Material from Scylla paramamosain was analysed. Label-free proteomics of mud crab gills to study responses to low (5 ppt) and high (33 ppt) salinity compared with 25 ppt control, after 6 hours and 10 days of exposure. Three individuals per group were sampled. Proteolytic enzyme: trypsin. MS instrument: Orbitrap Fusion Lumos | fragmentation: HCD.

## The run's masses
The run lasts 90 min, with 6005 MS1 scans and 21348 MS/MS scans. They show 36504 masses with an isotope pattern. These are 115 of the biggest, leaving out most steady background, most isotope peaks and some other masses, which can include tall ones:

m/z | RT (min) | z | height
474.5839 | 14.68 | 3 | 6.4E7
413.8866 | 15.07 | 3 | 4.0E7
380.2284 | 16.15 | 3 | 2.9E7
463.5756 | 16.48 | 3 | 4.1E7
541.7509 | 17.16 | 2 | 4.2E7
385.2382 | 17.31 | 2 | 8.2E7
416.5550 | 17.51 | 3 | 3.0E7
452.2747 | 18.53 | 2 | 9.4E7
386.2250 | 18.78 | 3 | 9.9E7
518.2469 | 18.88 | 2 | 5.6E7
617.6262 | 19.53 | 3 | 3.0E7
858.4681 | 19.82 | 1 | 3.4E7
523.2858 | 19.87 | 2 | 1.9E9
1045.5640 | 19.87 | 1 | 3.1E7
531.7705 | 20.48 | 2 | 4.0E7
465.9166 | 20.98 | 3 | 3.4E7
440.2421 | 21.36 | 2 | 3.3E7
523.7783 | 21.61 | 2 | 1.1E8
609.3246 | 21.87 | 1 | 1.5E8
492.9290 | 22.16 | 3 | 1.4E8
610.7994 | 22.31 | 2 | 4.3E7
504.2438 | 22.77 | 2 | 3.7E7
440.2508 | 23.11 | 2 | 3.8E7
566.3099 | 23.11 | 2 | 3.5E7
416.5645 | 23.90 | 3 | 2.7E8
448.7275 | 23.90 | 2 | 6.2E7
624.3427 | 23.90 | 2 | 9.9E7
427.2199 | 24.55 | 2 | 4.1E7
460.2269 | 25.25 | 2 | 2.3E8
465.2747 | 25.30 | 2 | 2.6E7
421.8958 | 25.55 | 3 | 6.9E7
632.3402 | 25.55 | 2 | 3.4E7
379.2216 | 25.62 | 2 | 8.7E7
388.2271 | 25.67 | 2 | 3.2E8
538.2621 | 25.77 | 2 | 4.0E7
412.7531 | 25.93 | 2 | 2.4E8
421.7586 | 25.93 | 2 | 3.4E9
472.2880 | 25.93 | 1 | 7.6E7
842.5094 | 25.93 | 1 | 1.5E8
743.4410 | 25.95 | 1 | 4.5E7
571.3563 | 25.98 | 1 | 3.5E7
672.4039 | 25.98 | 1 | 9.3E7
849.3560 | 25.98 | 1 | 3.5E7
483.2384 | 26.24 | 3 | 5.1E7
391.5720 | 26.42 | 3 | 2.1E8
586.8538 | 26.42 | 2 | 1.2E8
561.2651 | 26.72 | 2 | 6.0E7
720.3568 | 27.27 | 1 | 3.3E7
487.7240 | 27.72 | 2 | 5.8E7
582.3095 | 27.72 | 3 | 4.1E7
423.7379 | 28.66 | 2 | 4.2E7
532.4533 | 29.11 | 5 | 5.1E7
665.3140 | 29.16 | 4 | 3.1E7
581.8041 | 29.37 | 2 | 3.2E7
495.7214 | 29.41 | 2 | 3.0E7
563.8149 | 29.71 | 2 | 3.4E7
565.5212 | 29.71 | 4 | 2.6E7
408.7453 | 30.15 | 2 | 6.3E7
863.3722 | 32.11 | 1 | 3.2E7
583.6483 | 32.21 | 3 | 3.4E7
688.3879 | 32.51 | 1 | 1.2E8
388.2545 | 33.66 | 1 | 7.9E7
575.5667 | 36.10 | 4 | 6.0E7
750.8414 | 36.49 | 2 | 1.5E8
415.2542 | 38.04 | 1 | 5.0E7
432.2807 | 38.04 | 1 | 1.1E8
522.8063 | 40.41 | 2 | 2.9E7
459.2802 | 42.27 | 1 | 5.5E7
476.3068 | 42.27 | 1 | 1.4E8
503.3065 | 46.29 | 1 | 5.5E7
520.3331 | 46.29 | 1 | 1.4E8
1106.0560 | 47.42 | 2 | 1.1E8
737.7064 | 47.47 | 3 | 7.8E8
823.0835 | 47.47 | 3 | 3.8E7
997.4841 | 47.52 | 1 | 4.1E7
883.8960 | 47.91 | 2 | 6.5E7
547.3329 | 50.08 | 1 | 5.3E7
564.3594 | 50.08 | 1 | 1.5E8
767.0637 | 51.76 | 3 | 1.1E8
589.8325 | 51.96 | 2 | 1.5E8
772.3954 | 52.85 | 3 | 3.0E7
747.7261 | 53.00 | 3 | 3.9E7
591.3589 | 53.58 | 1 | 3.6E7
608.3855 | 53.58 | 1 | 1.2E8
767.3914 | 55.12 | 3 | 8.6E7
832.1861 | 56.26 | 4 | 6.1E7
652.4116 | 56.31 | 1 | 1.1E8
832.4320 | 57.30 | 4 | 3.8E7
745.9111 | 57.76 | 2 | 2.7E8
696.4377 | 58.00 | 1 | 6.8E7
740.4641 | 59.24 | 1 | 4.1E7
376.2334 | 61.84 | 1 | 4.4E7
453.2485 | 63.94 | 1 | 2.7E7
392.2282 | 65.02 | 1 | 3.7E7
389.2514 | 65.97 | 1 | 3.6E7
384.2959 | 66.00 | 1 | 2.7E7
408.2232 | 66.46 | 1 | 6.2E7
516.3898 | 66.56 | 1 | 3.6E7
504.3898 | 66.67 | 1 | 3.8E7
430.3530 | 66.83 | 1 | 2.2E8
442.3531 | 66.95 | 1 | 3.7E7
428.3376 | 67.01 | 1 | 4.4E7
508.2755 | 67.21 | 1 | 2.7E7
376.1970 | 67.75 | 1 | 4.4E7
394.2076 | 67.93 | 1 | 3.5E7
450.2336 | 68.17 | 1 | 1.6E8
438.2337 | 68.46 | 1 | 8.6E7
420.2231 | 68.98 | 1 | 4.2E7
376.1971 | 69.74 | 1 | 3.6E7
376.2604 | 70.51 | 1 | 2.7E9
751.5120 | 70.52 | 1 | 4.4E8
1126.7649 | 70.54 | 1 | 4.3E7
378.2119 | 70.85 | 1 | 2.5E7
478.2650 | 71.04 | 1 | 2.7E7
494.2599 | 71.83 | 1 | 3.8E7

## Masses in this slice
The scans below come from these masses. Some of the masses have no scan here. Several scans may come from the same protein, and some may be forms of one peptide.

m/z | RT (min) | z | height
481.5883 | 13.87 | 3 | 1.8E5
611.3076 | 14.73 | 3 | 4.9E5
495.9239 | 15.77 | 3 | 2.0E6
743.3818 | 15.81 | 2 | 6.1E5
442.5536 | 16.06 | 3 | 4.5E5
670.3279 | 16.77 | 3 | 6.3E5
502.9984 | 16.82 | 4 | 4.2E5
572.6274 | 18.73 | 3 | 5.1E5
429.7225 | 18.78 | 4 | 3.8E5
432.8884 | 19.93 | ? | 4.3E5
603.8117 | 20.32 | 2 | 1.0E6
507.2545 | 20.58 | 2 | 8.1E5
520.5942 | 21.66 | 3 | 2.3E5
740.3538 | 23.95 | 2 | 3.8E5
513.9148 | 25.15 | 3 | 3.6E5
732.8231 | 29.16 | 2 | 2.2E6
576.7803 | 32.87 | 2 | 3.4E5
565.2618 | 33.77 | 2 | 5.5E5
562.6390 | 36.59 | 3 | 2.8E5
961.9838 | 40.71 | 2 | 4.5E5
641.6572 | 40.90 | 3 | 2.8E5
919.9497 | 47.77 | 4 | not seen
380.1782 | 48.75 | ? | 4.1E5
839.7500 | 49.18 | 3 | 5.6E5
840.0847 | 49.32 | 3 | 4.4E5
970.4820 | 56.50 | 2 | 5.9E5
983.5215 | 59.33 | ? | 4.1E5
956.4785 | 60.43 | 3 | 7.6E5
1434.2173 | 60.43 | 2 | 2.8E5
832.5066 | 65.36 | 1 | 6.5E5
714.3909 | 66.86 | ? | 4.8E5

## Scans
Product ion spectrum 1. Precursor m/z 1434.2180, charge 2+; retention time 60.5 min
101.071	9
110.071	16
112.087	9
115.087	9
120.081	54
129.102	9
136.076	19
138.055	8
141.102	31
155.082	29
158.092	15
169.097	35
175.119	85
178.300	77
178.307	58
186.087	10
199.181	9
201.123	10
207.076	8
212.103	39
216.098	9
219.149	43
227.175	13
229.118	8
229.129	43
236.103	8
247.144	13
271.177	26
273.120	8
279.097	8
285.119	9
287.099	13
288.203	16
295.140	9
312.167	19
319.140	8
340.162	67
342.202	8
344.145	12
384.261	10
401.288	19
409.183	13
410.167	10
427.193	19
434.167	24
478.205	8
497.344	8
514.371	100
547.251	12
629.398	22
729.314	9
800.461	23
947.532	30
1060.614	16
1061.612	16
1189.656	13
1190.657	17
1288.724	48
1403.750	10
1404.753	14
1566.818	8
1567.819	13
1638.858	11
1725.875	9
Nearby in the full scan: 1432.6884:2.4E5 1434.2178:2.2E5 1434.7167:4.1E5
Assigned peaks:
m/z 101.071: Q immonium
m/z 112.087: R-NH3 immonium
m/z 120.081: F immonium
m/z 136.076: Y immonium
m/z 141.102: PA-CO internal
m/z 155.082: PG internal
m/z 158.092: y1-NH3
m/z 169.097: PA internal
m/z 175.119: y1
m/z 186.087: GQ internal
m/z 199.181: IL-CO internal
m/z 201.123: VE-CO internal
m/z 212.103: PGG internal
m/z 216.098: QS internal
m/z 219.149: a2
m/z 227.175: IL internal
m/z 229.118: VE internal
m/z 247.144: b2
m/z 271.177: y2-NH3
m/z 273.120: GQS internal
m/z 279.097: YD internal
m/z 287.099: GND internal
m/z 288.203: y2
m/z 319.140: FGN internal
m/z 340.162: PGGQ internal
m/z 342.202: VEI internal
m/z 344.145: DVE internal
m/z 384.261: y3-NH3
m/z 401.288: y3
m/z 427.193: PGGQS internal
m/z 434.167: FGND internal
m/z 497.344: y4-NH3
m/z 514.371: y4
m/z 629.398: y5
m/z 800.461: y7
m/z 947.532: y8
m/z 1060.614: y9
m/z 1061.612: y9 M+1
m/z 1189.656: y10
m/z 1190.657: y10 M+1
m/z 1288.724: y11
m/z 1403.750: y12
m/z 1404.753: y12 M+1
m/z 1566.818: y13
m/z 1567.819: y13 M+1
Suggested sequence: FVPAPGGQSSTNSAYDVEIFGNDILLR
Reliability: secure, 99%
Also possible: none close

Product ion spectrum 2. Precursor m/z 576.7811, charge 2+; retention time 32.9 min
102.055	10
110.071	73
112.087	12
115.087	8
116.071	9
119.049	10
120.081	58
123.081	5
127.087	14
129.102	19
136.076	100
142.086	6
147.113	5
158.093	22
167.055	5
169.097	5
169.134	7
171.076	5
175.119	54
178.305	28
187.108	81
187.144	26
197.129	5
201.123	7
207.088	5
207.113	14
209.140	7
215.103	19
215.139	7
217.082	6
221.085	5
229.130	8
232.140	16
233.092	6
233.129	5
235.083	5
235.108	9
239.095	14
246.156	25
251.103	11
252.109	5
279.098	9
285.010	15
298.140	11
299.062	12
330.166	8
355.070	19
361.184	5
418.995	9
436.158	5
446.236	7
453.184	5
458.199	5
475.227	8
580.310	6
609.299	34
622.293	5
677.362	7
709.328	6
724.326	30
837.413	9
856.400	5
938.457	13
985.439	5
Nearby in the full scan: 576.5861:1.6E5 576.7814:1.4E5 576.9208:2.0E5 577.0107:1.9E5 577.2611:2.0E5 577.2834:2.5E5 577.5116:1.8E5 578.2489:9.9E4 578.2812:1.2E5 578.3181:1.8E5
Assigned peaks:
m/z 102.055: E immonium
m/z 112.087: R-NH3 immonium
m/z 136.076: Y immonium
m/z 158.093: y1-NH3
m/z 175.119: y1
m/z 187.108: a2
m/z 187.144: TL-CO internal
m/z 197.129: TL-H2O internal
m/z 201.123: VT internal
m/z 207.113: YA-CO internal
m/z 215.103: b2
m/z 215.139: TL internal
m/z 229.130: y2-NH3
m/z 235.108: YA internal
m/z 246.156: y2
m/z 298.140: b3-H2O
m/z 330.166: TLD internal
m/z 446.236: y4
m/z 609.299: y5
m/z 724.326: y6
m/z 837.413: y7
m/z 938.457: y8
Suggested sequence: DVTLDYAEAR
Reliability: secure, 99%
Also possible: none close
Probable co-eluting peptide: YDNNHVEFSFNEGR (3+, m/z 576.59): y2 232.140, b2 279.098, y3 361.184, y4 475.227, y5 622.293, y6 709.328, y7 856.400, y8 985.439

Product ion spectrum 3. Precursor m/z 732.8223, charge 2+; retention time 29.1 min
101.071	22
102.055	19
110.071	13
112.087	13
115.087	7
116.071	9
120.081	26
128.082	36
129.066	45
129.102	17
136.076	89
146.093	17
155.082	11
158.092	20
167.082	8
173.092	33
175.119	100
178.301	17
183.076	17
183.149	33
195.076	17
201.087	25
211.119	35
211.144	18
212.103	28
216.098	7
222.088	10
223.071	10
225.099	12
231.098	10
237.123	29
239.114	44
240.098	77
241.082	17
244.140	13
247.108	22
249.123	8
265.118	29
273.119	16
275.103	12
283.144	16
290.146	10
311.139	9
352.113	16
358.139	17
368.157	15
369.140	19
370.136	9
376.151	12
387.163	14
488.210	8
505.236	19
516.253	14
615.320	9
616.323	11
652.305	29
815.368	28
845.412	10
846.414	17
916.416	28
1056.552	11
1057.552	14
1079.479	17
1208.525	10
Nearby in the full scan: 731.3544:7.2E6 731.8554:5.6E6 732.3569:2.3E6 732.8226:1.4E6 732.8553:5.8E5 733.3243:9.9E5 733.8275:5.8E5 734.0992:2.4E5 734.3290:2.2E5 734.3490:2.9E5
Assigned peaks:
m/z 101.071: a1
m/z 102.055: E immonium
m/z 112.087: R-NH3 immonium
m/z 120.081: F immonium
m/z 136.076: Y immonium
m/z 158.092: y1-NH3
m/z 175.119: y1
m/z 216.098: TN internal
m/z 237.123: YT-CO internal
m/z 239.114: b2-H2O
m/z 240.098: b2-NH3
m/z 247.108: YT-H2O internal
m/z 249.123: FT internal
m/z 265.118: YT internal
m/z 273.119: y2-NH3
m/z 283.144: YF-CO internal
m/z 290.146: y2
m/z 311.139: YF internal
m/z 368.157: b3-H2O
m/z 369.140: b3-NH3
m/z 387.163: y3-NH3
m/z 488.210: y4-NH3
m/z 505.236: y4
m/z 652.305: y5
m/z 815.368: y6
m/z 916.416: y7
m/z 1079.479: y8
m/z 1208.525: y9
Suggested sequence: QQEYTYFTNDR
Reliability: secure, 99%
Also possible: none close

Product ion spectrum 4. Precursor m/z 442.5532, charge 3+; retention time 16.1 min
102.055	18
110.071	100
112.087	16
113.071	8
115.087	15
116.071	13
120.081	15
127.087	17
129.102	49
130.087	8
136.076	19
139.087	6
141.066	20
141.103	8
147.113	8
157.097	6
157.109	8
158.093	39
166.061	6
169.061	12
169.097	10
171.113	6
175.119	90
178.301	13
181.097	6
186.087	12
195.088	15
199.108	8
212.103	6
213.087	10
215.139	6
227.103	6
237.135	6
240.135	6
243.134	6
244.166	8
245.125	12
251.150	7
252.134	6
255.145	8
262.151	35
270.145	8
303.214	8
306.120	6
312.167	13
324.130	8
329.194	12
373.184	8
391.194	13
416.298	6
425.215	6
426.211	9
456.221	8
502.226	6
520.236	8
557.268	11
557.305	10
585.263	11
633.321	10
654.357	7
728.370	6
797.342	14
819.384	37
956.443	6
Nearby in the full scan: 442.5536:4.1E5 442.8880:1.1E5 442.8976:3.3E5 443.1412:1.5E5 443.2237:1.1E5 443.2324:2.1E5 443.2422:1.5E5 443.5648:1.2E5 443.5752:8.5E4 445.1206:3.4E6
Assigned peaks:
m/z 102.055: E immonium
m/z 110.071: H immonium
m/z 112.087: R-NH3 immonium
m/z 157.109: y1-H2O
m/z 158.093: a2
m/z 169.061: b2-NH3
m/z 175.119: y1
m/z 186.087: b2
m/z 195.088: HG internal
m/z 215.139: EL-CO internal
m/z 243.134: EL internal
m/z 245.125: y2-NH3
m/z 251.150: LH internal
m/z 262.151: y2
m/z 306.120: HGE-H2O internal
m/z 324.130: HGE internal
m/z 373.184: y3-H2O
m/z 391.194: y3
m/z 502.226: y4-H2O
m/z 520.236: y4
m/z 633.321: y5
m/z 819.384: y7
m/z 956.443: y8
Suggested sequence: ANALHGELEESR
Reliability: secure, 99%
Also possible: none close

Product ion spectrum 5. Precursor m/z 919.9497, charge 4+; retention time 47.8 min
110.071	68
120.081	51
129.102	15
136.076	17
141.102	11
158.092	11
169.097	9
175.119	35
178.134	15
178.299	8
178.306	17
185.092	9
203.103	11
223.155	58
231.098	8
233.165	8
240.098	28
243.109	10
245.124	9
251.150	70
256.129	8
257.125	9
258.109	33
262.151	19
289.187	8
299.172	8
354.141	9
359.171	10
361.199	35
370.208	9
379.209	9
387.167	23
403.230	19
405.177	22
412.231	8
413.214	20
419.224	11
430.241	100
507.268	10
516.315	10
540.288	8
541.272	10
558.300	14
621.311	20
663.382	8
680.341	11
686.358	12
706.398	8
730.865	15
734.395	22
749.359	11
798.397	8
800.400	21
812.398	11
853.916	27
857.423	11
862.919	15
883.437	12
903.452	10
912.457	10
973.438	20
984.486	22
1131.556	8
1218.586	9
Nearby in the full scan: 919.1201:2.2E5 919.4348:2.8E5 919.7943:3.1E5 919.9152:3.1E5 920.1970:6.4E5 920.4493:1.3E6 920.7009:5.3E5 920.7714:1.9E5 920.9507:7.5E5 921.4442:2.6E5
Assigned peaks:
m/z 110.071: H immonium
m/z 120.081: F immonium
m/z 136.076: Y immonium
m/z 141.102: PA-CO internal
m/z 158.092: y1-NH3
m/z 169.097: PA internal
m/z 175.119: y1
m/z 203.103: TE-CO internal
m/z 223.155: a2
m/z 231.098: TE internal
m/z 240.098: EQ-H2O internal
m/z 243.109: QN internal
m/z 245.124: y2-NH3
m/z 251.150: b2
m/z 256.129: PAS internal
m/z 257.125: QQ internal
m/z 258.109: EQ internal
m/z 262.151: y2
m/z 361.199: b3-H2O
m/z 370.208: LQQ internal
m/z 379.209: b3
m/z 412.231: y4-H2O
m/z 413.214: y4-NH3
m/z 430.241: y4
m/z 507.268: b4
m/z 540.288: y5-H2O
m/z 541.272: y5-NH3
m/z 558.300: y5
m/z 621.311: b5
m/z 680.341: b11^2+
m/z 686.358: y6
m/z 706.398: a6
m/z 730.865: b12^2+
m/z 734.395: b6
m/z 800.400: y7
m/z 812.398: b13^2+
m/z 853.916: b14-H2O^2+
m/z 862.919: b14^2+
m/z 883.437: y8-CH4SO
m/z 903.452: b15-H2O^2+
m/z 912.457: b15^2+
m/z 984.486: y9-CH4SO
m/z 1131.556: y10-CH4SO
m/z 1218.586: y11-CH4SO
Suggested sequence: HLQQNIPDREQTYTVLLTEDSFTM[+15.9949]NQQPASR
Reliability: secure, 99%
Also possible: none close

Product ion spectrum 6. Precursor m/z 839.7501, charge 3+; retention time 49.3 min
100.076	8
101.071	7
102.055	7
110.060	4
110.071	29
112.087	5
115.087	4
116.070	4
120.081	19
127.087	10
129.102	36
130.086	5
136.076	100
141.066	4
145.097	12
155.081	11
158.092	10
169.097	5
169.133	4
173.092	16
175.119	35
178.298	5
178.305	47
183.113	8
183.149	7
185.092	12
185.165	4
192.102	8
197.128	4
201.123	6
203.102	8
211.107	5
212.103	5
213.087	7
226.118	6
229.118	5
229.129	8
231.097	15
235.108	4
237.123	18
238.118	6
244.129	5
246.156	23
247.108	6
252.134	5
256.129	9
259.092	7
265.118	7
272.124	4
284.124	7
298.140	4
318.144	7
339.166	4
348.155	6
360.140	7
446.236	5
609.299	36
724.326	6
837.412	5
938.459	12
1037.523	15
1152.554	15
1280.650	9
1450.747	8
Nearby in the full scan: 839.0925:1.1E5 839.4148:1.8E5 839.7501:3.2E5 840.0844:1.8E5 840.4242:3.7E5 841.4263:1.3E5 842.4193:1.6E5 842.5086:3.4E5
Against scan 2, this peptide measures about 1364.68 Da heavier. Recurring here: that scan's y1, y2, y4, y6, y7 and y8.
Assigned peaks:
m/z 102.055: E immonium
m/z 112.087: R-NH3 immonium
m/z 136.076: Y immonium
m/z 145.097: a2
m/z 155.081: b2-H2O
m/z 158.092: y1-NH3
m/z 173.092: b2
m/z 175.119: y1
m/z 183.113: VT-H2O internal
m/z 185.092: TT-H2O internal
m/z 201.123: VT internal
m/z 203.102: TT internal
m/z 211.107: EV-H2O internal
m/z 213.087: TE-H2O internal
m/z 229.118: EV internal
m/z 229.129: y2-NH3
m/z 231.097: TE internal
m/z 235.108: YA internal
m/z 237.123: TY-CO internal
m/z 244.129: KD internal
m/z 246.156: y2
m/z 247.108: TY-H2O internal
m/z 259.092: EE internal
m/z 265.118: TY internal
m/z 272.124: AEA internal
m/z 318.144: b3-H2O
m/z 360.140: TEE internal
m/z 446.236: y4
m/z 724.326: y6
m/z 837.412: y7
m/z 938.459: y8
m/z 1037.523: y9
m/z 1152.554: y10
m/z 1280.650: y11
m/z 1450.747: y13
Suggested sequence: ATYTTATEEVGLKDVTLDYAEAR
Reliability: secure, 99%
Also possible: none close

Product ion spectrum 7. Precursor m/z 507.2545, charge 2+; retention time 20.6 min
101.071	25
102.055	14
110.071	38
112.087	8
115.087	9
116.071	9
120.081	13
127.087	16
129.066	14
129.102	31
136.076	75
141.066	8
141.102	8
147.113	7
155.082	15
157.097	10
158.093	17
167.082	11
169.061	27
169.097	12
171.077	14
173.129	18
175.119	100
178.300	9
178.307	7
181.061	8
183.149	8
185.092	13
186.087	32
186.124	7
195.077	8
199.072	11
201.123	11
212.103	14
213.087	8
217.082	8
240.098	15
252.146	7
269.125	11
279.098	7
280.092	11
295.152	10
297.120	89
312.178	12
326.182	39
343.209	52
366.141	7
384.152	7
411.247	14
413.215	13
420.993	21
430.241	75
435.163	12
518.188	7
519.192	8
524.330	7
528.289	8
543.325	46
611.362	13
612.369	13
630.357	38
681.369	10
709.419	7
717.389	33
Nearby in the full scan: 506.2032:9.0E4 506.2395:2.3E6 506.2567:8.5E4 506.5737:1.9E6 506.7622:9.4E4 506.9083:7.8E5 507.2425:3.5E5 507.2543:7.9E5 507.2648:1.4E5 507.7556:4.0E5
Assigned peaks:
m/z 101.071: Q immonium
m/z 112.087: R-NH3 immonium
m/z 141.066: a2
m/z 141.102: PA-CO internal
m/z 157.097: SP-CO internal
m/z 158.093: y1-NH3
m/z 167.082: SP-H2O internal
m/z 169.061: b2
m/z 169.097: PA internal
m/z 173.129: SL-CO internal
m/z 175.119: y1
m/z 185.092: SP internal
m/z 186.087: GQ internal
m/z 201.123: SL internal
m/z 269.125: a3
m/z 280.092: b3-NH3
m/z 297.120: b3
m/z 326.182: y3-NH3
m/z 343.209: y3
m/z 366.141: b4-H2O
m/z 384.152: b4
m/z 413.215: y4-NH3
m/z 430.241: y4
m/z 543.325: y5
m/z 630.357: y6
m/z 717.389: y7
Suggested sequence: [-17.0265]-QGQSSLSPAR
Reliability: secure, 99%
Also possible: none close

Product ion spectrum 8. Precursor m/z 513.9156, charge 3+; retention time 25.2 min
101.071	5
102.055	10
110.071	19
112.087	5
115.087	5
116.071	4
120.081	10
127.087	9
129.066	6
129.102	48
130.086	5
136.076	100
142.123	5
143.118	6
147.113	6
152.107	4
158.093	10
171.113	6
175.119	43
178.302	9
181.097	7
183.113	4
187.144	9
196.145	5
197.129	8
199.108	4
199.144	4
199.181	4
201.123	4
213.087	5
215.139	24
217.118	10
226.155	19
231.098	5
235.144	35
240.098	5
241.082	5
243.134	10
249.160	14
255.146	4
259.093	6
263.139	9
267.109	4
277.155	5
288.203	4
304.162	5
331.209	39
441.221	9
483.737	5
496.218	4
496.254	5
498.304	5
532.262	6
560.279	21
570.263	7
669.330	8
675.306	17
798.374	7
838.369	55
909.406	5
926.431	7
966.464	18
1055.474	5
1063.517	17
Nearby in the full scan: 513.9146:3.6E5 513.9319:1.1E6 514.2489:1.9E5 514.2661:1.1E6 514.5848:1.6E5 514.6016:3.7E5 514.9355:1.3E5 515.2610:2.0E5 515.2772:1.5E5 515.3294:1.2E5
Assigned peaks:
m/z 101.071: Q immonium
m/z 102.055: E immonium
m/z 110.071: H immonium
m/z 112.087: R-NH3 immonium
m/z 158.093: y1-NH3
m/z 175.119: y1
m/z 215.139: a2
m/z 243.134: b2
m/z 304.162: y2
m/z 441.221: y3
m/z 570.263: y4
m/z 669.330: y5
m/z 798.374: y6
m/z 909.406: y7-NH3
m/z 926.431: y7
m/z 1055.474: y8
Suggested sequence: IEELEQEVEHER
Reliability: secure, 99%
Also possible: none close

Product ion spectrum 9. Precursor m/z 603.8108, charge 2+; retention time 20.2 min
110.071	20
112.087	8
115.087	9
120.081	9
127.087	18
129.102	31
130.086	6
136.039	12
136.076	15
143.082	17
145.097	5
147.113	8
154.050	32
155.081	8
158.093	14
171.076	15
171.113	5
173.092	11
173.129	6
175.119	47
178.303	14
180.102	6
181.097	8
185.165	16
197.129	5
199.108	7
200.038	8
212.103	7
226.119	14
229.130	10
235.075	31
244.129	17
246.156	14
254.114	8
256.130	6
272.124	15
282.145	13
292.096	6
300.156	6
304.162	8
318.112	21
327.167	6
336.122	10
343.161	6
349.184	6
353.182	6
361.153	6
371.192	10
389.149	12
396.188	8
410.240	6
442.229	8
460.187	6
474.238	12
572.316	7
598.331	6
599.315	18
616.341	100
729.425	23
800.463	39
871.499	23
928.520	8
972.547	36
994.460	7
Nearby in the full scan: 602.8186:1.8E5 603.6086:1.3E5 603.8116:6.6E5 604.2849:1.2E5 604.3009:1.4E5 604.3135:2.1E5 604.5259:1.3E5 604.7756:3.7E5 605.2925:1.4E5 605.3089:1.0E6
Assigned peaks:
m/z 112.087: R-NH3 immonium
m/z 115.087: AA-CO internal
m/z 143.082: AA internal
m/z 145.097: TA-CO internal
m/z 155.081: TA-H2O internal
m/z 158.093: y1-NH3
m/z 171.076: b2-CH4SO
m/z 171.113: PT-CO internal
m/z 173.092: TA internal
m/z 175.119: y1
m/z 181.097: PT-H2O internal
m/z 199.108: PT internal
m/z 226.119: TAA-H2O internal
m/z 229.130: y2-NH3
m/z 235.075: b2
m/z 244.129: TAA internal
m/z 246.156: y2
m/z 272.124: b3-CH4SO
m/z 282.145: PTT-H2O internal
m/z 300.156: PTT internal
m/z 318.112: b3-H2O
m/z 336.122: b3
m/z 343.161: b4-CH4SO
m/z 371.192: PTTA internal
m/z 389.149: b4-H2O
m/z 442.229: PTTAA internal
m/z 460.187: b5-H2O
m/z 598.331: y6-H2O
m/z 599.315: y6-NH3
m/z 616.341: y6
m/z 729.425: y7
m/z 800.463: y8
m/z 871.499: y9
m/z 972.547: y10
Suggested sequence: SM[+15.9949]TAAIPTTAAR
Reliability: secure, 99%
Also possible: none close

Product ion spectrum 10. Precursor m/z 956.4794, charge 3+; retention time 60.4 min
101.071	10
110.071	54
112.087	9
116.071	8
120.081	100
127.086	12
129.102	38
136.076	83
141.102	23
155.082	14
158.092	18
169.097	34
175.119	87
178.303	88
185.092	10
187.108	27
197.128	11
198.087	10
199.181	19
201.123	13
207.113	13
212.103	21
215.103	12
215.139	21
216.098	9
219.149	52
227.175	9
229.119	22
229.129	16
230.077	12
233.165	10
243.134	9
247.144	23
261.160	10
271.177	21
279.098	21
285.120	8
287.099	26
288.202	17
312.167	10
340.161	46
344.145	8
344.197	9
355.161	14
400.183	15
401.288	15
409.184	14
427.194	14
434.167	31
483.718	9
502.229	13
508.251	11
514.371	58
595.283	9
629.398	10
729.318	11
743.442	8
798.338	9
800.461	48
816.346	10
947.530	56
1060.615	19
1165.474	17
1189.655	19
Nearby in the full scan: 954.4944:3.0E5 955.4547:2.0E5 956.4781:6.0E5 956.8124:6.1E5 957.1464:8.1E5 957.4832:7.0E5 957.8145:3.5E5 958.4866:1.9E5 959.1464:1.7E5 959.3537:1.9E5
Same neutral mass as scan 1, in a different charge state and at about the same time. Shared peaks include scan 1's y2, y3, y4, y5, y7, y8, y9 and y10.
Assigned peaks:
m/z 101.071: Q immonium
m/z 112.087: R-NH3 immonium
m/z 120.081: F immonium
m/z 127.086: PG-CO internal
m/z 136.076: Y immonium
m/z 141.102: PA-CO internal
m/z 155.082: PG internal
m/z 158.092: y1-NH3
m/z 169.097: PA internal
m/z 175.119: y1
m/z 187.108: DV-CO internal
m/z 197.128: VP internal
m/z 198.087: QS-H2O internal
m/z 199.181: IL-CO internal
m/z 201.123: VE-CO internal
m/z 212.103: PGG internal
m/z 215.103: DV internal
m/z 215.139: EI-CO internal
m/z 216.098: QS internal
m/z 219.149: a2
m/z 227.175: IL internal
m/z 229.119: VE internal
m/z 230.077: ND internal
m/z 233.165: IF-CO internal
m/z 243.134: EI internal
m/z 247.144: b2
m/z 261.160: IF internal
m/z 271.177: y2-NH3
m/z 279.098: YD internal
m/z 287.099: GND internal
m/z 288.202: y2
m/z 340.161: PGGQ internal
m/z 344.145: DVE internal
m/z 344.197: b3
m/z 400.183: GNDI internal
m/z 401.288: y3
m/z 427.194: PGGQS internal
m/z 434.167: FGND internal
m/z 508.251: PAPGGQ internal
m/z 514.371: y4
m/z 629.398: y5
m/z 743.442: y6
m/z 800.461: y7
m/z 947.530: y8
m/z 1060.615: y9
m/z 1189.655: y10
Suggested sequence: FVPAPGGQSSTNSAYDVEIFGNDILLR
Reliability: probable, 90%
Also possible: none close

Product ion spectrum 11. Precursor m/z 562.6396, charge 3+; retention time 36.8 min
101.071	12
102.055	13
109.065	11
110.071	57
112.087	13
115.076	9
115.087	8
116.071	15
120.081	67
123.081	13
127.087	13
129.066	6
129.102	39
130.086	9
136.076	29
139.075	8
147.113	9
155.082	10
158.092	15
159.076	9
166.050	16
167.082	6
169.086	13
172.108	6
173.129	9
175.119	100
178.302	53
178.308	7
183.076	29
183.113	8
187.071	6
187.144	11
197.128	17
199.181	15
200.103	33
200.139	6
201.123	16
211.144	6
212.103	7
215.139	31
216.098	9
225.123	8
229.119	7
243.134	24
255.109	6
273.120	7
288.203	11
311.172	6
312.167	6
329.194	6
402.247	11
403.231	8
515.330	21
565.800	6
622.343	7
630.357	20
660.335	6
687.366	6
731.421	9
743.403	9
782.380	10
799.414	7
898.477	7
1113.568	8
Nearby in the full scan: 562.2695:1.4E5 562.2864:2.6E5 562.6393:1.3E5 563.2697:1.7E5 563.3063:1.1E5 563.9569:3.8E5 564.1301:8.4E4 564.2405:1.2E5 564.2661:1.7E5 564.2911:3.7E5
Assigned peaks:
m/z 101.071: Q immonium
m/z 102.055: E immonium
m/z 112.087: R-NH3 immonium
m/z 158.092: y1-NH3
m/z 172.108: a2
m/z 175.119: y1
m/z 183.076: b2-NH3
m/z 200.103: b2
m/z 273.120: y2-NH3
m/z 403.231: y3
m/z 565.800: y9^2+
m/z 622.343: y10^2+
m/z 660.335: y5
m/z 743.403: y12^2+
m/z 799.414: y6-NH3
m/z 898.477: y7-NH3
m/z 1113.568: y9-NH3
Suggested sequence: AQLELSQVRQEIDR picked at isotope +1
Reliability: probable, 90%
Also possible: none close

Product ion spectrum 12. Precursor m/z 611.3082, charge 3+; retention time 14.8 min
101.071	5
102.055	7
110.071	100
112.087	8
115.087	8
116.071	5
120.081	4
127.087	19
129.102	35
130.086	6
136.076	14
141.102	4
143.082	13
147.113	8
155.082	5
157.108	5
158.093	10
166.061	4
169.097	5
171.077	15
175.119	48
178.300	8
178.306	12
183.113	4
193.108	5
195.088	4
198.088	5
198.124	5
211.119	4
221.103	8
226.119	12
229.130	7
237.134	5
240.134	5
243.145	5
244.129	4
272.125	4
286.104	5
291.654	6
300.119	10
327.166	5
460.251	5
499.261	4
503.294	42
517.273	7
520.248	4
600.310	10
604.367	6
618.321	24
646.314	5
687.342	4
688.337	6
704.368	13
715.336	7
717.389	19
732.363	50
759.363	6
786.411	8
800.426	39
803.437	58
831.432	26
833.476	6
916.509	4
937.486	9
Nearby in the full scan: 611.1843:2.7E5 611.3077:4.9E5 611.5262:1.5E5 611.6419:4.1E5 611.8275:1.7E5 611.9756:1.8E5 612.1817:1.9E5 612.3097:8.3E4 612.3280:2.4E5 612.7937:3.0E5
Assigned peaks:
m/z 110.071: H immonium
m/z 112.087: R-NH3 immonium
m/z 157.108: y1-H2O
m/z 158.093: y1-NH3
m/z 175.119: y1
m/z 211.119: b2-NH3
m/z 229.130: y2-NH3
m/z 237.134: VH internal
m/z 243.145: y5-H2O^2+
m/z 272.125: VDG internal
m/z 499.261: b5-H2O
m/z 503.294: y5
m/z 517.273: b5
m/z 600.310: b6-H2O
m/z 618.321: b6
m/z 704.368: a7
m/z 715.336: b7-NH3
m/z 717.389: y7
m/z 732.363: b7
m/z 800.426: y8-CH4SO
m/z 803.437: a8
m/z 831.432: b8
m/z 937.486: y9-CH4SO
Suggested sequence: RATSTTNVHM[+15.9949]VDGSLAR
Reliability: probable, 90%
Also possible: none close

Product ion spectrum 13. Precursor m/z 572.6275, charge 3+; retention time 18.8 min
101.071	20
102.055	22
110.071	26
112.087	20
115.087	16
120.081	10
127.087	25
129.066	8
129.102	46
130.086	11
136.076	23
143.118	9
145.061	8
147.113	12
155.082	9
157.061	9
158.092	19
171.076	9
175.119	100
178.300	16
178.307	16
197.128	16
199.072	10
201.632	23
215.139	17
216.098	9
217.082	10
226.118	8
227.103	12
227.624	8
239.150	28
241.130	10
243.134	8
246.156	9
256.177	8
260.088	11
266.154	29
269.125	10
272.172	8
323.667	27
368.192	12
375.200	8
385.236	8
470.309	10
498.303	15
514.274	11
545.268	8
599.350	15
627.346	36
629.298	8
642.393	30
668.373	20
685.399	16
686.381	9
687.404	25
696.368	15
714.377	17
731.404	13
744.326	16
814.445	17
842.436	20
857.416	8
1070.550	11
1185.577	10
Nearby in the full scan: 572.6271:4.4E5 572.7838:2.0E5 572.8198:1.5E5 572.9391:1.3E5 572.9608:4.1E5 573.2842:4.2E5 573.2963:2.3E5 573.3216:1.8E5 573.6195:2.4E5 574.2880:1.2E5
Assigned peaks:
m/z 101.071: Q immonium
m/z 102.055: E immonium
m/z 112.087: R-NH3 immonium
m/z 120.081: b2-NH3^2+
m/z 158.092: y1-NH3
m/z 175.119: y1
m/z 199.072: ES-H2O internal
m/z 201.632: y3^2+
m/z 215.139: EL-CO internal
m/z 216.098: SQ internal
m/z 217.082: ES internal
m/z 239.150: b2-NH3
m/z 243.134: EL internal
m/z 256.177: b2
m/z 266.154: y4^2+
m/z 323.667: y5^2+
m/z 368.192: b3-NH3
m/z 470.309: a4
m/z 498.303: b4
m/z 514.274: y4-NH3
m/z 545.268: y9^2+
m/z 599.350: a5
m/z 627.346: b5
m/z 629.298: y5-NH3
m/z 686.381: a6
m/z 696.368: b6-H2O
m/z 714.377: b6
m/z 744.326: y6-NH3
m/z 814.445: a7
m/z 842.436: b7
m/z 857.416: y7-NH3
m/z 1070.550: b9
m/z 1185.577: b10
Suggested sequence: VRELESQLDDEARR
Reliability: secure, 99%
Also possible: none close

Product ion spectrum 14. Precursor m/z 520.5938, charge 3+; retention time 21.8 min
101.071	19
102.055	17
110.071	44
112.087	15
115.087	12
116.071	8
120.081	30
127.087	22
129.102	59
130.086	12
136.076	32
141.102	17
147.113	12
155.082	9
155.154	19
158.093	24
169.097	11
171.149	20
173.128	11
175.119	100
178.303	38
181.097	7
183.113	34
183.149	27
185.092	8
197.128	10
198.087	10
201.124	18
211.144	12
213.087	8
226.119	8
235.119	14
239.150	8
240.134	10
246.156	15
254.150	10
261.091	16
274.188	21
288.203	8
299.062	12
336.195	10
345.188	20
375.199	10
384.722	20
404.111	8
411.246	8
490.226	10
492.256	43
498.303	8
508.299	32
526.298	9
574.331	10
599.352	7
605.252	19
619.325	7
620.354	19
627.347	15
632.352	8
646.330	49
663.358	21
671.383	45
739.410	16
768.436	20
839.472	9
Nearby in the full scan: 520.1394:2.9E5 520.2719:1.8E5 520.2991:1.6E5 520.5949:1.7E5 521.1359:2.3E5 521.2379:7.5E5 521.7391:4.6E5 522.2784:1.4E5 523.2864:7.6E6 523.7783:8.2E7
Compared with scan 13, this peptide measures about 156.10 Da lighter. Recurring here: scan 13's b4, b5 and y1.
Assigned peaks:
m/z 101.071: Q immonium
m/z 102.055: E immonium
m/z 112.087: R-NH3 immonium
m/z 120.081: b2-NH3^2+
m/z 158.093: y1-NH3
m/z 175.119: y1
m/z 239.150: b2-NH3
m/z 246.156: y2
m/z 375.199: y3
m/z 490.226: y4
m/z 498.303: b4
m/z 599.352: a5
m/z 605.252: y5
m/z 627.347: b5
Suggested sequence: VRELESQLDDEAR
Reliability: secure, 98%
Also possible: none close

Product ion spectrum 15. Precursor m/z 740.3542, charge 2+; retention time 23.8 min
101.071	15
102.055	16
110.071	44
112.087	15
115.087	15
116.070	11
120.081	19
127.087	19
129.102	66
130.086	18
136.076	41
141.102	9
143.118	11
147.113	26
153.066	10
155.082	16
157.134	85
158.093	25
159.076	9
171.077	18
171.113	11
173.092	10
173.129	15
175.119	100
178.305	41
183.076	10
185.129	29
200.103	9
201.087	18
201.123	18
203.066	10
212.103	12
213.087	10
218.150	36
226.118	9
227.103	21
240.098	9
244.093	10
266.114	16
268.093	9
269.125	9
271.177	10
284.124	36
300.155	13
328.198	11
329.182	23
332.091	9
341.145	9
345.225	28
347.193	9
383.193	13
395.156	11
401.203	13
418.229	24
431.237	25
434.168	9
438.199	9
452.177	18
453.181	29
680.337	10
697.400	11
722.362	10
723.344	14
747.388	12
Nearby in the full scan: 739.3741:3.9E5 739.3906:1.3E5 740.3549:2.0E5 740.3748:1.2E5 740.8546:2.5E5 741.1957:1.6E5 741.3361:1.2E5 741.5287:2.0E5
Assigned peaks:
m/z 101.071: Q immonium
m/z 102.055: E immonium
m/z 129.102: y1-H2O
m/z 130.086: y1-NH3
m/z 147.113: y1
m/z 157.134: a2
m/z 185.129: b2
m/z 201.123: y2-NH3
m/z 218.150: y2
m/z 300.155: b3
m/z 329.182: y3-H2O
m/z 347.193: y3
m/z 401.203: y4-NH3
m/z 418.229: y4
m/z 434.168: SM[+15.9949]QA internal
m/z 747.388: y7
Suggested sequence: AIDSM[+15.9949]QASLEAEAK
Reliability: probable, 85%
Also possible: ALESM[+15.9949]QGSLEAEAK (outside chance, 10%)
More than one peptide fits the precursor and some of the fragments.

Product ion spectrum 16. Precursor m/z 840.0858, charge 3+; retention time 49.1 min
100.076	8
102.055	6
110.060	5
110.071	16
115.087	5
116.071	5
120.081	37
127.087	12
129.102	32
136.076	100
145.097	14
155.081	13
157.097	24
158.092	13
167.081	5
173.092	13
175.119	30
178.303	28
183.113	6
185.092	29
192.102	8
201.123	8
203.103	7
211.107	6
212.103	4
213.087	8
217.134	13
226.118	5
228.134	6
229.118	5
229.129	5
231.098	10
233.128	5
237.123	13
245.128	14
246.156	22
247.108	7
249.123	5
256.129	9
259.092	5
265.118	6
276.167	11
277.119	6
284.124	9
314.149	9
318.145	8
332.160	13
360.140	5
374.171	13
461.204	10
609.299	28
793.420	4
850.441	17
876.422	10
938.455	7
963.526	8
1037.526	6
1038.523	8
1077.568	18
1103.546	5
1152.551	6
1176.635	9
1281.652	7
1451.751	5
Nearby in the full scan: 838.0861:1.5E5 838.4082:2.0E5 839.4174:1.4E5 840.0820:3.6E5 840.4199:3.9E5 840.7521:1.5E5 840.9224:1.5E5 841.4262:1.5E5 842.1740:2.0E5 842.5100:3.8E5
Assigned peaks:
m/z 102.055: E immonium
m/z 136.076: Y immonium
m/z 145.097: a2
m/z 155.081: b2-H2O
m/z 158.092: y1-NH3
m/z 173.092: b2
m/z 175.119: y1
m/z 229.129: y2-NH3
m/z 246.156: y2
m/z 318.145: b3-H2O
m/z 360.140: TEE internal
m/z 938.455: y8
m/z 1037.526: y9
m/z 1038.523: y9 M+1
m/z 1152.551: y10
Suggested sequence: ATYTTATEEVGLKDVTLDYAEAR picked at isotope +1
Reliability: probable, 90%
Also possible: none close

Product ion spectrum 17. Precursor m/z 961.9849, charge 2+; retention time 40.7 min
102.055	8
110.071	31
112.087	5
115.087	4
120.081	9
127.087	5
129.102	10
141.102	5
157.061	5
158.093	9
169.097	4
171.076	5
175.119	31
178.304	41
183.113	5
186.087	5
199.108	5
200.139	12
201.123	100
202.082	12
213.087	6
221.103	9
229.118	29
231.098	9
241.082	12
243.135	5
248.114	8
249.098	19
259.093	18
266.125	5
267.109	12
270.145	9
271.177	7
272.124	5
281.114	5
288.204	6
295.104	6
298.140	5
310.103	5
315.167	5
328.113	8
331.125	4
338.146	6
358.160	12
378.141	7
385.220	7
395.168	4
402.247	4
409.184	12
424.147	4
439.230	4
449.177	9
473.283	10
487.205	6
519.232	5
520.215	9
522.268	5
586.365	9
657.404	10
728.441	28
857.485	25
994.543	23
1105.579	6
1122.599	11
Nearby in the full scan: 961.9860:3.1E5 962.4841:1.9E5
Assigned peaks:
m/z 102.055: E immonium
m/z 110.071: H immonium
m/z 112.087: R-NH3 immonium
m/z 158.093: y1-NH3
m/z 175.119: y1
m/z 186.087: AN internal
m/z 201.123: a2
m/z 202.082: SN internal
m/z 229.118: b2
m/z 231.098: EE-CO internal
m/z 241.082: EE-H2O internal
m/z 243.135: IE internal
m/z 249.098: HE-H2O internal
m/z 259.093: EE internal
m/z 266.125: QH internal
m/z 267.109: HE internal
m/z 271.177: y2-NH3
m/z 272.124: EAA internal
m/z 288.204: y2
m/z 315.167: SNI internal
m/z 331.125: ESN internal
m/z 338.146: HEA internal
m/z 358.160: b3
m/z 385.220: y3-NH3
m/z 395.168: QHE internal
m/z 402.247: y3
m/z 409.184: HEAA internal
m/z 473.283: y4
m/z 487.205: b4
m/z 586.365: y5
m/z 657.404: y6
m/z 728.441: y7
m/z 857.485: y8
m/z 994.543: y9
m/z 1105.579: y10-NH3
m/z 1122.599: y10
Suggested sequence: DIEESNIQHEAALANLR
Reliability: secure, 99%
Also possible: none close

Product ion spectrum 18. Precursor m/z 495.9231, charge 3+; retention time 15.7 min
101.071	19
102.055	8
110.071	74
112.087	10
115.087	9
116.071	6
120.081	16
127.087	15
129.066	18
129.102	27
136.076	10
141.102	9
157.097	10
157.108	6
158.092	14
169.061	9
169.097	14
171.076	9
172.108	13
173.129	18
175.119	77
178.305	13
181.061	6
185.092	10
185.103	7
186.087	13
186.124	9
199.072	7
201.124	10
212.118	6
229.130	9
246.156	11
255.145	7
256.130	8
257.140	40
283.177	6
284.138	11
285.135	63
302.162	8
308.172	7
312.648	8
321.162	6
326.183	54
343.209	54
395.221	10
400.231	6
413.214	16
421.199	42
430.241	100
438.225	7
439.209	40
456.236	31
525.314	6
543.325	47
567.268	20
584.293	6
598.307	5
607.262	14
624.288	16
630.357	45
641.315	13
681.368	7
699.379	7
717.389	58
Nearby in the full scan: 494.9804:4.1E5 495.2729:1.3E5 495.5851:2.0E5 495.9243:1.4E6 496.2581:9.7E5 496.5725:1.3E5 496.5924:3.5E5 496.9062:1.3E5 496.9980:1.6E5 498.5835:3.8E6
Against scan 7, this peptide measures about 472.25 Da heavier. Recurring here: that scan's y1, y3, y4, y5, y6 and y7. Shifted by that mass: that scan's b2 to 641.315 (b5 here).
Assigned peaks:
m/z 101.071: Q immonium
m/z 110.071: H immonium
m/z 112.087: R-NH3 immonium
m/z 120.081: F immonium
m/z 141.102: PA-CO internal
m/z 157.097: SP-CO internal
m/z 157.108: y1-H2O
m/z 158.092: y1-NH3
m/z 169.097: PA internal
m/z 172.108: y3^2+
m/z 173.129: SL-CO internal
m/z 175.119: y1
m/z 185.092: SP internal
m/z 186.087: QG internal
m/z 201.124: SL internal
m/z 229.130: y2-NH3
m/z 246.156: y2
m/z 256.130: SPA internal
m/z 257.140: a2
m/z 284.138: b4-NH3^2+
m/z 285.135: b2
m/z 312.648: b5-NH3^2+
m/z 321.162: b5^2+
m/z 326.183: y3-NH3
m/z 343.209: y3
m/z 413.214: y4-NH3
m/z 430.241: y4
m/z 438.225: b3-H2O
m/z 439.209: b3-NH3
m/z 456.236: b3
m/z 525.314: y5-H2O
m/z 543.325: y5
m/z 567.268: b4-NH3
m/z 584.293: b4
m/z 624.288: b5-NH3
m/z 630.357: y6
m/z 641.315: b5
m/z 699.379: y7-H2O
m/z 717.389: y7
Suggested sequence: HFK[+43.0058]QGQSSLSPAR
Reliability: probable, 90%
Also possible: none close

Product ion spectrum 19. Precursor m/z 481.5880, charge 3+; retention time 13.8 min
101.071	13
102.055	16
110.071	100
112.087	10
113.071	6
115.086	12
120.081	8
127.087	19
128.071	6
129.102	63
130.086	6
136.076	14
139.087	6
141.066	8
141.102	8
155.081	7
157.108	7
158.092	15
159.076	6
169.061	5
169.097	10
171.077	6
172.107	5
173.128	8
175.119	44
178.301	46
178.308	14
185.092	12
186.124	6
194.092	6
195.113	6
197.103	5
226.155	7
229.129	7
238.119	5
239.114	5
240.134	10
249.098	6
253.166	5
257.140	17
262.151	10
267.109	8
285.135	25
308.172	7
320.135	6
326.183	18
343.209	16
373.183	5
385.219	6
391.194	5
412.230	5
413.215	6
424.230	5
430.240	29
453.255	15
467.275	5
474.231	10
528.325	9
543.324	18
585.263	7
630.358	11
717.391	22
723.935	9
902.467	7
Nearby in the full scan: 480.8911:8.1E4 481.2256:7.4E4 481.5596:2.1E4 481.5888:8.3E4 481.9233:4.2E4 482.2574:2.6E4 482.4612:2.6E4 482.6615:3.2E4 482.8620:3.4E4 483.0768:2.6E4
Compared with scan 18, this peptide measures about 43.01 Da lighter. Shared peaks include scan 18's b2, y1, y3, y3^2+, y4, y5, y6 and y7.
Assigned peaks:
m/z 101.071: Q immonium
m/z 110.071: H immonium
m/z 112.087: R-NH3 immonium
m/z 120.081: F immonium
m/z 141.102: PA-CO internal
m/z 157.108: y1-H2O
m/z 158.092: y1-NH3
m/z 169.097: PA internal
m/z 172.107: y3^2+
m/z 175.119: y1
m/z 185.092: SP internal
m/z 229.129: y2-NH3
m/z 257.140: a2
m/z 285.135: b2
m/z 326.183: y3-NH3
m/z 343.209: y3
m/z 412.230: y4-H2O
m/z 413.215: y4-NH3
m/z 430.240: y4
m/z 543.324: y5
m/z 630.358: y6
m/z 717.391: y7
m/z 902.467: y9
Suggested sequence: HFKQGQSSLSPAR
Reliability: secure, 99%
Also possible: none close

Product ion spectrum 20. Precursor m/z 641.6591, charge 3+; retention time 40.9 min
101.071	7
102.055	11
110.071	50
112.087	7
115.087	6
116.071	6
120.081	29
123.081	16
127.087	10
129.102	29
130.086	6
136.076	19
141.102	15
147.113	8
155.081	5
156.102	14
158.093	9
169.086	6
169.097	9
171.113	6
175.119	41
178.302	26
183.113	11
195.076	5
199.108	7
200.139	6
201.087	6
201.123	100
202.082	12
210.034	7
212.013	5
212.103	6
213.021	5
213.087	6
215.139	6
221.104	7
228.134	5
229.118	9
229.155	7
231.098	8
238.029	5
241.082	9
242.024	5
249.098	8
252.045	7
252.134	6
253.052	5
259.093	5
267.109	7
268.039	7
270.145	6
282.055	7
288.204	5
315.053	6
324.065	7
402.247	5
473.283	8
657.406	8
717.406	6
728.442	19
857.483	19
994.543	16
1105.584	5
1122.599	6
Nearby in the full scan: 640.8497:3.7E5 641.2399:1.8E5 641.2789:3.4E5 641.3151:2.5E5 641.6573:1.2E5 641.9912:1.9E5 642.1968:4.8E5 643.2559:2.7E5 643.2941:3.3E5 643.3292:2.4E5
Same neutral mass as scan 17, at another charge and at about the same time. The peaks in common include scan 17's y2, y3, y4, y6, y7, y8, y9 and y10.
Assigned peaks:
m/z 101.071: Q immonium
m/z 102.055: E immonium
m/z 110.071: H immonium
m/z 112.087: R-NH3 immonium
m/z 158.093: y1-NH3
m/z 175.119: y1
m/z 200.139: NI-CO internal
m/z 201.087: EA internal
m/z 201.123: a2
m/z 202.082: SN internal
m/z 228.134: NI internal
m/z 229.118: b2
m/z 231.098: EE-CO internal
m/z 241.082: EE-H2O internal
m/z 249.098: HE-H2O internal
m/z 259.093: EE internal
m/z 267.109: HE internal
m/z 288.204: y2
m/z 402.247: y3
m/z 473.283: y4
m/z 657.406: y6
m/z 728.442: y7
m/z 857.483: y8
m/z 994.543: y9
m/z 1105.584: y10-NH3
m/z 1122.599: y10
Suggested sequence: DIEESNIQHEAALANLR
Reliability: secure, 99%
Also possible: none close

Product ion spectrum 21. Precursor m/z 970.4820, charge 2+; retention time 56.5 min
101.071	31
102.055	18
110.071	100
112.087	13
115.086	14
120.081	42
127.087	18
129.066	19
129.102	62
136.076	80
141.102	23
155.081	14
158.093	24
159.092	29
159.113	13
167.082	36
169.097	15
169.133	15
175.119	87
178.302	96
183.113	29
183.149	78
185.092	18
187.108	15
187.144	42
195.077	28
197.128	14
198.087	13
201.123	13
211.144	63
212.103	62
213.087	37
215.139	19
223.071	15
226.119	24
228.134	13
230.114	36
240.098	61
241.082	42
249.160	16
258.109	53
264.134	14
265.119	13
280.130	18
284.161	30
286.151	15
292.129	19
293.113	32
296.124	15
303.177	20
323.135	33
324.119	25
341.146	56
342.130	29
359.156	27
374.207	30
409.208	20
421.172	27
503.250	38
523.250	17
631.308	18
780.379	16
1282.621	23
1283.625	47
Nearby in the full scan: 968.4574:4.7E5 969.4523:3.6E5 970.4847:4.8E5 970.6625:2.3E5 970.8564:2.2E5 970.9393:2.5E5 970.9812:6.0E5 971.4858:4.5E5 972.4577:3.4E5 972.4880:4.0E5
Assigned peaks:
m/z 101.071: a1
m/z 102.055: E immonium
m/z 112.087: R-NH3 immonium
m/z 136.076: Y immonium
m/z 158.093: y1-NH3
m/z 159.092: W immonium
m/z 175.119: y1
m/z 230.114: a2
m/z 240.098: b2-H2O
m/z 241.082: b2-NH3
m/z 258.109: b2
m/z 284.161: SVP internal
m/z 286.151: y2-NH3
m/z 303.177: y2
m/z 341.146: b3-H2O
m/z 342.130: b3-NH3
m/z 359.156: b3
m/z 374.207: PLY internal
m/z 421.172: YEQ internal
m/z 503.250: PLYE internal
m/z 631.308: PLYEQ internal
m/z 780.379: y5
m/z 1282.621: y9
Suggested sequence: QETISVPLYEQYWQR
Reliability: probable, 90%
Also possible: none close

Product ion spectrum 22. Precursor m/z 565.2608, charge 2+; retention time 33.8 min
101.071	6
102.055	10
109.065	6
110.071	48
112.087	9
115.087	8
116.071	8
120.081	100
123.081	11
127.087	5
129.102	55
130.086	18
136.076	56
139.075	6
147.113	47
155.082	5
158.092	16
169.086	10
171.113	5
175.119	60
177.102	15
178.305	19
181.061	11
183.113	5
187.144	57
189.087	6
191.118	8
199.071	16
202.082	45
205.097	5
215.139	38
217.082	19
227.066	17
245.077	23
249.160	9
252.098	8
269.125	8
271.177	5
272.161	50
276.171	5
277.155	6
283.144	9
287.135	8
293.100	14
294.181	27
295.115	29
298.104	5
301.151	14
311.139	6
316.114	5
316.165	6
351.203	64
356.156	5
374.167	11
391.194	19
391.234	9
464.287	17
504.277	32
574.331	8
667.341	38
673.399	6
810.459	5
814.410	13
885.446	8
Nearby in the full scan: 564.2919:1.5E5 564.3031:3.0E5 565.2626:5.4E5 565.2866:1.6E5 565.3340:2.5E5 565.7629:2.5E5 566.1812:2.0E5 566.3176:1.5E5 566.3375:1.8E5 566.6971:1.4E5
Assigned peaks:
m/z 102.055: a1
m/z 112.087: R-NH3 immonium
m/z 120.081: F immonium
m/z 136.076: Y immonium
m/z 158.092: y1-NH3
m/z 175.119: y1
m/z 217.082: a2
m/z 227.066: b2-H2O
m/z 245.077: b2
m/z 287.135: y2-NH3
m/z 298.104: b3-H2O
m/z 316.114: b3
m/z 374.167: y3-NH3
m/z 391.194: y3
m/z 504.277: y4
m/z 667.341: y5
m/z 814.410: y6
m/z 885.446: y7
Suggested sequence: EDAFYLSER
Reliability: secure, 99%
Also possible: none close

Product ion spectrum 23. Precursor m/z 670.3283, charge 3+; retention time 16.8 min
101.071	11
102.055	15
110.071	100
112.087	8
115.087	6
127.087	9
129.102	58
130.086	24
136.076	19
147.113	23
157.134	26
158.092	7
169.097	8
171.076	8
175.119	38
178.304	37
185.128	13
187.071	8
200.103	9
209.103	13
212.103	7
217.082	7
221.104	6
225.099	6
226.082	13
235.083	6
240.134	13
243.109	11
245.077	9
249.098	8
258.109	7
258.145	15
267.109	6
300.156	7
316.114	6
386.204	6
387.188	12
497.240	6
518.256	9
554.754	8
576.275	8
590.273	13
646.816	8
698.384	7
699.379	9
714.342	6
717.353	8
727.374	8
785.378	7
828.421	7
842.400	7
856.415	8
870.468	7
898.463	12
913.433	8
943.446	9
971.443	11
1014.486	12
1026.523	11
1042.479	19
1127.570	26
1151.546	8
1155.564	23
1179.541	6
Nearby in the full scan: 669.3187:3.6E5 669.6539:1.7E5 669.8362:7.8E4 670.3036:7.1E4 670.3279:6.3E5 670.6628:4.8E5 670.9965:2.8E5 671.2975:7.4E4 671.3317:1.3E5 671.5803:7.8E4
Assigned peaks:
m/z 101.071: Q immonium
m/z 102.055: E immonium
m/z 110.071: H immonium
m/z 112.087: R-NH3 immonium
m/z 129.102: y1-H2O
m/z 130.086: y1-NH3
m/z 147.113: y1
m/z 157.134: a2
m/z 185.128: b2
m/z 258.145: y2-H2O
m/z 300.156: b3
m/z 316.114: ADE internal
m/z 386.204: y3-H2O
m/z 387.188: y3-NH3
m/z 518.256: y4
m/z 646.816: b11^2+
m/z 698.384: b6
m/z 717.353: y6
m/z 870.468: a8
m/z 898.463: b8
m/z 1026.523: b9
m/z 1127.570: a10
m/z 1155.564: b10
Suggested sequence: LADELRAEQEHAQNQEK
Reliability: secure, 99%
Also possible: none close

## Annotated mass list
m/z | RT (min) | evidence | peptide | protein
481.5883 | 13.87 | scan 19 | HFKQGQSSLSPAR | Basement membrane-specific heparan sulfate proteoglycan core protein (A0AAW0UMJ9)
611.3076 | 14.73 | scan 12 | RATSTTNVHM[+15.9949]VDGSLAR | Ensconsin (A0AAW0T690)
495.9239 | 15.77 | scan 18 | HFK[+43.0058]QGQSSLSPAR | Basement membrane-specific heparan sulfate proteoglycan core protein (A0AAW0UMJ9)
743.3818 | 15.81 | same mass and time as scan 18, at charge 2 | HFK[+43.0058]QGQSSLSPAR | Basement membrane-specific heparan sulfate proteoglycan core protein (A0AAW0UMJ9)
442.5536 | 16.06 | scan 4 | ANALHGELEESR | Myosin heavy chain (A0AAW0T307)
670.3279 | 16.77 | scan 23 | LADELRAEQEHAQNQEK | Myosin heavy chain (A0AAW0T307)
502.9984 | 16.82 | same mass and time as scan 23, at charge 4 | LADELRAEQEHAQNQEK | Myosin heavy chain (A0AAW0T307)
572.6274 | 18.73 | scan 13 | VRELESQLDDEARR | Myosin heavy chain (A0AAW0T307)
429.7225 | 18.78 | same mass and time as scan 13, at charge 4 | VRELESQLDDEARR | Myosin heavy chain (A0AAW0T307)
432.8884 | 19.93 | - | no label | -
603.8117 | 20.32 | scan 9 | SM[+15.9949]TAAIPTTAAR | Ensconsin (A0AAW0T690)
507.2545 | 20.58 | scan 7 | [-17.0265]-QGQSSLSPAR | Basement membrane-specific heparan sulfate proteoglycan core protein (A0AAW0UMJ9)
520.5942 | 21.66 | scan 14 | VRELESQLDDEAR | Myosin heavy chain (A0AAW0T307)
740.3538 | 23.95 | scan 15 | AIDSM[+15.9949]QASLEAEAK | Myosin heavy chain (A0AAW0T307)
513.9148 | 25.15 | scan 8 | IEELEQEVEHER | a variant or close relative of Myosin heavy chain (A0AAW0T307)
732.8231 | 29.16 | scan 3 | QQEYTYFTNDR | Basement membrane-specific heparan sulfate proteoglycan core protein (A0AAW0UMJ9)
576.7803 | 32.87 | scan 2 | DVTLDYAEAR | Basement membrane-specific heparan sulfate proteoglycan core protein (A0AAW0UMJ9)
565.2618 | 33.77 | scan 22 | EDAFYLSER | Basement membrane-specific heparan sulfate proteoglycan core protein (A0AAW0UMJ9)
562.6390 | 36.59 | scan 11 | AQLELSQVRQEIDR picked at isotope +1 | Myosin heavy chain (A0AAW0T307)
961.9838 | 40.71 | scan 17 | DIEESNIQHEAALANLR | Myosin heavy chain (A0AAW0T307)
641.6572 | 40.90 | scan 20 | DIEESNIQHEAALANLR | Myosin heavy chain (A0AAW0T307)
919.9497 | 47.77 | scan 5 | HLQQNIPDREQTYTVLLTEDSFTM[+15.9949]NQQPASR | Basement membrane-specific heparan sulfate proteoglycan core protein (A0AAW0UMJ9)
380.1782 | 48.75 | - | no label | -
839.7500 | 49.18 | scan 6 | ATYTTATEEVGLKDVTLDYAEAR | Basement membrane-specific heparan sulfate proteoglycan core protein (A0AAW0UMJ9)
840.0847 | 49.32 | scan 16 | ATYTTATEEVGLKDVTLDYAEAR picked at isotope +1 | Basement membrane-specific heparan sulfate proteoglycan core protein (A0AAW0UMJ9)
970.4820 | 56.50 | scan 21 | QETISVPLYEQYWQR | Basement membrane-specific heparan sulfate proteoglycan core protein (A0AAW0UMJ9)
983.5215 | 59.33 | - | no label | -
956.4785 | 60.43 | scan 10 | FVPAPGGQSSTNSAYDVEIFGNDILLR | Basement membrane-specific heparan sulfate proteoglycan core protein (A0AAW0UMJ9)
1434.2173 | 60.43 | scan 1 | FVPAPGGQSSTNSAYDVEIFGNDILLR | Basement membrane-specific heparan sulfate proteoglycan core protein (A0AAW0UMJ9)
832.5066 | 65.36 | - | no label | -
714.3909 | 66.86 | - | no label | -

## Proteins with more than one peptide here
- Scans 1, 2, 3, 5, 6, 7, 10, 16, 18, 19, 21 and 22: 9 peptides of Basement membrane-specific heparan sulfate proteoglycan core protein (O3P69_003490, A0AAW0UMJ9). These scans cover residues 380-388, 413-423, 489-543, 568-590 and 858-888 of its 2735 residues.
- Scans 4, 8, 11, 13, 14, 15, 17, 20 and 23: 8 peptides of Myosin heavy chain (O3P69_015199, A0AAW0T307) or of its close relatives.
- Scans 9 and 12: 2 peptides of Ensconsin (O3P69_011530, A0AAW0T690). These scans cover residues 230-246 and 280-291 of its 1004 residues.